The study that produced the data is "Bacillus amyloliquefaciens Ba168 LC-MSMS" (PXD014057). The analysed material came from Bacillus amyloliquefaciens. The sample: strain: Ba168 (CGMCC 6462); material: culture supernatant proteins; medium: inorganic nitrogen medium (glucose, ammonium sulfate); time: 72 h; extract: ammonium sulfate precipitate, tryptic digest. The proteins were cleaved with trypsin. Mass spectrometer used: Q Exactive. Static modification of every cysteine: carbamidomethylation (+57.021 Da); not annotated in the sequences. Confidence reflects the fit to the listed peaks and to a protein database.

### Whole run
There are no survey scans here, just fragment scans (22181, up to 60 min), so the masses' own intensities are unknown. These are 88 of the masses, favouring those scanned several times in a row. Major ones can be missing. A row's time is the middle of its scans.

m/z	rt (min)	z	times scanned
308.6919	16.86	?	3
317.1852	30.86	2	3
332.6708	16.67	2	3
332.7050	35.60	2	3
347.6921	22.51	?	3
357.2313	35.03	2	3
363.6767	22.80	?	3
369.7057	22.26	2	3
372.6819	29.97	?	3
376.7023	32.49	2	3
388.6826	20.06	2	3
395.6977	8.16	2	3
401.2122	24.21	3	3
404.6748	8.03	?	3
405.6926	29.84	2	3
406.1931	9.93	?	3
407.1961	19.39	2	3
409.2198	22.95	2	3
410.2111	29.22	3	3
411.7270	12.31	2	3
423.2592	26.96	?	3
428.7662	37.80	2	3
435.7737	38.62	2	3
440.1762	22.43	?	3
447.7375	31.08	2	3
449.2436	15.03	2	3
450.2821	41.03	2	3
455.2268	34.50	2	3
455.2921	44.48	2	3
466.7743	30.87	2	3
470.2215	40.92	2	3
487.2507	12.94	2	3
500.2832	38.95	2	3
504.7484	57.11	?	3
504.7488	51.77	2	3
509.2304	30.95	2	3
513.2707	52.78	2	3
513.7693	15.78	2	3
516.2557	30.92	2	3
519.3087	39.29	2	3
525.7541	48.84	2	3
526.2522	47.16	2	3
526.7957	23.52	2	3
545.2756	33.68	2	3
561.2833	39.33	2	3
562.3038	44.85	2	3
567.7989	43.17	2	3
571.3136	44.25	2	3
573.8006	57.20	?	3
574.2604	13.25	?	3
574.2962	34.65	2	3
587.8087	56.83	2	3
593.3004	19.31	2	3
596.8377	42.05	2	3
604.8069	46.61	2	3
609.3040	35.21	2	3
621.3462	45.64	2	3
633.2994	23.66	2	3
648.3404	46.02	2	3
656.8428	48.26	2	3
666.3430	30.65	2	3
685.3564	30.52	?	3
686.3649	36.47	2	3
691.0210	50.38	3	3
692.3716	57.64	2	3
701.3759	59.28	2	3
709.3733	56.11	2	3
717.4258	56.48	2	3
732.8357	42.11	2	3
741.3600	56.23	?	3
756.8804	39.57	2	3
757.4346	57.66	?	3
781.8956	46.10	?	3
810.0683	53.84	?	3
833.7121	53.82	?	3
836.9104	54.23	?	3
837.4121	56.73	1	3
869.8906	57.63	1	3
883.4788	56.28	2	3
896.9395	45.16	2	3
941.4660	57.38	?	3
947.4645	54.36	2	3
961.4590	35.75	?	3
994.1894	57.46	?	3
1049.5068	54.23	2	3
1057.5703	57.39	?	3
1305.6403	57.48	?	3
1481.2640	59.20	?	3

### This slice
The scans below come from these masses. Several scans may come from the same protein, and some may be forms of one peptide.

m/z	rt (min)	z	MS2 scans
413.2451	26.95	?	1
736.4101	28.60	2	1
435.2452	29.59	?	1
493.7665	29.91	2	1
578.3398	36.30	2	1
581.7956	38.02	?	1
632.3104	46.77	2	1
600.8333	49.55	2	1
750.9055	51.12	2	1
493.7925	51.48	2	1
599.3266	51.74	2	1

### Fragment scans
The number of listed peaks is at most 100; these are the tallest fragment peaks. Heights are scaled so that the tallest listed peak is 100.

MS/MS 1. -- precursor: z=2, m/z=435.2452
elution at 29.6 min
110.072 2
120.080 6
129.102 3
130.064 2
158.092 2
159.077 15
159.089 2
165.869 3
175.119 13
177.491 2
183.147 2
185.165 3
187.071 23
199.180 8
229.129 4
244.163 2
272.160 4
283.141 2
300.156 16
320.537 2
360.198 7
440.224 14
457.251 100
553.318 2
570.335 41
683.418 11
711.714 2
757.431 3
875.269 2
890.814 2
Top hit: DAILPGQR
Certainty: 99%
Other contenders: none in contention
Annotation:
158.092: y1-NH3
159.077: a2
175.119: y1
187.071: b2
229.129: y4 2+
272.160: a3
283.141: internal-PGQ
300.156: b3
360.198: y3
440.224: y4-NH3
457.251: y4
570.335: y5
683.418: y6

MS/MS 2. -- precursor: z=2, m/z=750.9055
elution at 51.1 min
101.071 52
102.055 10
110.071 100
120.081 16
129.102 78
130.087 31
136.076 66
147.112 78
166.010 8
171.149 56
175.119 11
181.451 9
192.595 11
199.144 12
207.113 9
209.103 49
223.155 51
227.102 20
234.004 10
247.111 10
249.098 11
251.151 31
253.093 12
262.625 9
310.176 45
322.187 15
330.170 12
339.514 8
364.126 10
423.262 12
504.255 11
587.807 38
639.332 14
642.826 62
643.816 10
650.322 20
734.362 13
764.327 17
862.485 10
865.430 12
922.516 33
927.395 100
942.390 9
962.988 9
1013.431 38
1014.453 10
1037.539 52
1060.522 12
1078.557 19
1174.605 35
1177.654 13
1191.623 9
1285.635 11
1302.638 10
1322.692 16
Top hit: VVQHDAVLSELYK
Certainty: 99%
Other contenders: none in contention
Annotation:
101.071: imm(Q)
102.055: imm(E)
110.071: imm(H)
129.102: y1-H2O
130.087: y1-NH3
136.076: imm(Y)
147.112: y1
171.149: a2
199.144: b2
253.093: internal-HD
310.176: y2
423.262: y3
587.807: y10 2+
639.332: y5
642.826: y11-H2O 2+
650.322: b6
862.485: b8
922.516: y8
1037.539: y9
1060.522: b10-H2O
1078.557: b10
1174.605: y10
1191.623: b11
1285.635: y11-NH3

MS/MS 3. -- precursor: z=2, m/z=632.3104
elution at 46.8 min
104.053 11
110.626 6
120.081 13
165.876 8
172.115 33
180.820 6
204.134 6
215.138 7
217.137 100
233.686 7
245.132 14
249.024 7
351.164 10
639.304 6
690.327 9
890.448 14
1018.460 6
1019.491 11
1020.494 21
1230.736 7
Top hit: MIESIEDEVAK
Certainty: 85%
Other contenders: none in contention
Annotation:
104.053: imm(M)
217.137: a2
245.132: b2
690.327: y6
890.448: y8
1019.491: y9

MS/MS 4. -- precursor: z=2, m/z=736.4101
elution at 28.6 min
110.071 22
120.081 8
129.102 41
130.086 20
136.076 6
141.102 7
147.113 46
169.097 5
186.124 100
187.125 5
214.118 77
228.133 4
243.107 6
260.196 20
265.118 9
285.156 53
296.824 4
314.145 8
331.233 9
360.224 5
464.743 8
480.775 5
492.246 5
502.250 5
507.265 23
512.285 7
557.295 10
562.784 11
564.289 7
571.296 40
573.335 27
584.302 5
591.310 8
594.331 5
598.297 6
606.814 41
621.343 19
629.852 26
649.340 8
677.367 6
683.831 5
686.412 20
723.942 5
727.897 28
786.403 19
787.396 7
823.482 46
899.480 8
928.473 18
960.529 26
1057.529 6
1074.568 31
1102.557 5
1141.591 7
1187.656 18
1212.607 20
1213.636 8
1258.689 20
Top hit: NVALNHHINQALK
Certainty: 99%
Other contenders: none in contention
Annotation:
110.071: imm(H)
129.102: y1-H2O
130.086: y1-NH3
147.113: y1
186.124: a2
187.125: a2 13C
214.118: b2
228.133: internal-LN
243.107: internal-NQ
260.196: y2
285.156: b3
314.145: internal-NQA
331.233: y3
480.775: y8 2+
502.250: internal-LNHH
507.265: b9 2+
512.285: b5
562.784: b10-NH3 2+
571.296: b10 2+
573.335: y5
594.331: y10 2+
598.297: b11-NH3 2+
606.814: b11 2+
621.343: y11-NH3 2+
629.852: y11 2+
649.340: b6
686.412: y6
727.897: prec-NH3 2+
786.403: b7
823.482: y7
899.480: b8
960.529: y8
1074.568: y9
1141.591: b10
1187.656: y10
1212.607: b11
1258.689: y11

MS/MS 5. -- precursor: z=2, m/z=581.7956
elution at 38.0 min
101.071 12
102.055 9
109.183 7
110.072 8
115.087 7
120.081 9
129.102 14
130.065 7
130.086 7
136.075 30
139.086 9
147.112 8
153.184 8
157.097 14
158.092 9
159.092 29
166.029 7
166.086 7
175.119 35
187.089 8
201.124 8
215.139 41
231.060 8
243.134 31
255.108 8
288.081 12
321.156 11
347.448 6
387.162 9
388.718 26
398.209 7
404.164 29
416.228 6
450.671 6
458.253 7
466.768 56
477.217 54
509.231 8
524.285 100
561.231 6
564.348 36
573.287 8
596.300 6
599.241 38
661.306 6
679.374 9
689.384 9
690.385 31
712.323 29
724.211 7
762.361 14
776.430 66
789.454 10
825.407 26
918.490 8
Top hit: DDRPDLIYR
Certainty: 99%
Other contenders: none in contention
Annotation:
136.075: imm(Y)
158.092: y1-NH3
175.119: y1
231.060: b2
321.156: y2-NH3
387.162: b3
388.718: y6 2+
458.253: y7-NH3 2+
466.768: y7 2+
524.285: y8 2+
564.348: y4
573.287: prec-NH3 2+
599.241: b5
679.374: y5
712.323: b6
776.430: y6
825.407: b7

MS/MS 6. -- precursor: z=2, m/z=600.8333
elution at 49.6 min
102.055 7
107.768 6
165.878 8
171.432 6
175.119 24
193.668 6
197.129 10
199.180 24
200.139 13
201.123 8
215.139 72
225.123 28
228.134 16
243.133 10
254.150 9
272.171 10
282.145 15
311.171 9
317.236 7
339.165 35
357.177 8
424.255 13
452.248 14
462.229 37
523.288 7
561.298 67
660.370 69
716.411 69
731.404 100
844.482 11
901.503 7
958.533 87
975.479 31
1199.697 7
Top hit: ELGGLAVVGTER
Certainty: 99%
Other contenders: none in contention
Annotation:
102.055: a1
175.119: y1
215.139: a2
225.123: b2-H2O
228.134: internal-LGG
243.133: b2
282.145: b3-H2O
339.165: b4-H2O
357.177: b4
452.248: b5-H2O
462.229: y4
523.288: b6-H2O
561.298: y5
660.370: y6
731.404: y7
844.482: y8
901.503: y9
958.533: y10

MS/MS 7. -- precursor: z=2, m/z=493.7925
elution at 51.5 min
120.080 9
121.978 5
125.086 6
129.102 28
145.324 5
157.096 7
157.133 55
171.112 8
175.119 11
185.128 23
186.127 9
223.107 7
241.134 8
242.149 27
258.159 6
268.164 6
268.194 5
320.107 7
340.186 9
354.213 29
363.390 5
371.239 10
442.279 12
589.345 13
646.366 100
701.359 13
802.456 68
Top hit: ALGVGFAPVR
Certainty: 99%
Other contenders: none in contention
Annotation:
120.080: imm(F)
129.102: internal-GV-CO
157.096: internal-GV
157.133: a2
171.112: internal-LG
175.119: y1
185.128: b2
242.149: b3
268.164: internal-APV
354.213: y3-NH3
371.239: y3
442.279: y4
589.345: y5
646.366: y6
802.456: y8

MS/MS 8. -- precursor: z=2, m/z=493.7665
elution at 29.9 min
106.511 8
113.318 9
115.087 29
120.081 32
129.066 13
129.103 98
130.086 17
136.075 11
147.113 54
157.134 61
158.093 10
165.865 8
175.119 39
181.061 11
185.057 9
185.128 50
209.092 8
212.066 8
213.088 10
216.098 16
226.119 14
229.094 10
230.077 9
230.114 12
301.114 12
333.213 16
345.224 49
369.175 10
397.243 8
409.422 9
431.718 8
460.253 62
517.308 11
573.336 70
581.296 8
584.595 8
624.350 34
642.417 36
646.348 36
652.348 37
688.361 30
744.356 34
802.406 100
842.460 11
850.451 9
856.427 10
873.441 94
Top hit: IANDIDAVR
Certainty: 99%
Other contenders: none in contention
Annotation:
157.134: a2
158.093: y1-NH3
175.119: y1
185.128: b2
230.077: internal-ND
301.114: internal-AND
345.224: y3
460.253: y4
573.336: y5
688.361: y6
802.406: y7
873.441: y8

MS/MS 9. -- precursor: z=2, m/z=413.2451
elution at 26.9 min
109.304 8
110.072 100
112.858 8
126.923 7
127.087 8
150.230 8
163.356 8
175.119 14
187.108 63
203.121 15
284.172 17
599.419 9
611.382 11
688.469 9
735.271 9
Top hit: DVLTIHK
Certainty: 80%
Other contenders: none in contention
Annotation:
110.072: imm(H)
187.108: a2
284.172: y2
611.382: y5

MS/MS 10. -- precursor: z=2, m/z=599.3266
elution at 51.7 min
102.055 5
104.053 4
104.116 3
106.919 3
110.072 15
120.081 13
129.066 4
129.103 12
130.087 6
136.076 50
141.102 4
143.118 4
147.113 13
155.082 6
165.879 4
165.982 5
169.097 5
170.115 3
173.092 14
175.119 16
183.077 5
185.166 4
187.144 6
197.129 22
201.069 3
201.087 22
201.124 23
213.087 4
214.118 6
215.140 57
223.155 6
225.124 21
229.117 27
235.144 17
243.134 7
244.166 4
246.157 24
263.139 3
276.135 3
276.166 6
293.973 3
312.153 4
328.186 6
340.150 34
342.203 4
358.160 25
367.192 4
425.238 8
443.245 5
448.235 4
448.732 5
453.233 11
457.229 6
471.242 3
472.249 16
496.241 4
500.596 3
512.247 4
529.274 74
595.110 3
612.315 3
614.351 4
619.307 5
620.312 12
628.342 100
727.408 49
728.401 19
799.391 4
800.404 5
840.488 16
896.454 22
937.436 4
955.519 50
Top hit: EIDLVVGPEAR
Certainty: 99%
Other contenders: none in contention
Annotation:
102.055: a1
155.082: internal-GP
173.092: internal-EA-CO
175.119: y1
183.077: internal-EA-H2O
201.087: internal-EA
201.124: internal-ID-CO
215.140: a2
225.124: b2-H2O
229.117: internal-ID
243.134: b2
246.157: y2
328.186: internal-DLV
340.150: b3-H2O
342.203: internal-IDL
358.160: b3
453.233: b4-H2O
471.242: b4
472.249: y4
512.247: y5-NH3
529.274: y5
628.342: y6
727.408: y7
840.488: y8
955.519: y9

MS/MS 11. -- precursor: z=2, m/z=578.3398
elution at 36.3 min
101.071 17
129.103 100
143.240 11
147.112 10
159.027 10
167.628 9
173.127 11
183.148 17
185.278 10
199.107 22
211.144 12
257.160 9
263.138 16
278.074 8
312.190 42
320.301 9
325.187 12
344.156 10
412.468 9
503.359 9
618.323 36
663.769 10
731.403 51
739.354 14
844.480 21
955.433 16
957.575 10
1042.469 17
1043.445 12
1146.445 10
Top hit: TPLIISGQAQK
Certainty: 99%
Other contenders: none in contention
Annotation:
101.071: imm(Q)
129.103: y1-H2O
147.112: y1
199.107: b2
257.160: y2-H2O
312.190: b3
344.156: internal-SGQA
618.323: y6
731.403: y7
844.480: y8
957.575: y9

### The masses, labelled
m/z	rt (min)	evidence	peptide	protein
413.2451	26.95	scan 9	DVLTIHK (uncertain)	apt, if the peptide is right
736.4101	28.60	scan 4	NVALNHHINQALK	secA
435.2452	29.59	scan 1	DAILPGQR	apt
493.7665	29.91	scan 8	IANDIDAVR	secA
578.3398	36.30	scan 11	TPLIISGQAQK	secA
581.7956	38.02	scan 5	DDRPDLIYR	secA
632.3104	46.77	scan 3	MIESIEDEVAK	secA
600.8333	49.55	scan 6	ELGGLAVVGTER	secA
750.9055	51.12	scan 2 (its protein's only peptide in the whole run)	VVQHDAVLSELYK	dltD (rests on one peptide)
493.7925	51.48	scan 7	ALGVGFAPVR	apt
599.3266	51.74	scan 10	EIDLVVGPEAR	apt

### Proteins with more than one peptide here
- Scans 1, 7 and 10: 3 peptides of Adenine phosphoribosyltransferase (apt, A0AAP7N5J3). These scans cover residues 48-58, 69-78 and 106-113 of its 170 residues. Scan 9 may belong here too.
- Scans 3, 4, 5, 6, 8 and 11: 6 peptides of Protein translocase subunit SecA (secA, A0AAP3YD92). These scans cover residues 22-30, 219-229, 283-295, 401-409, 501-512 and 763-773 of its 841 residues.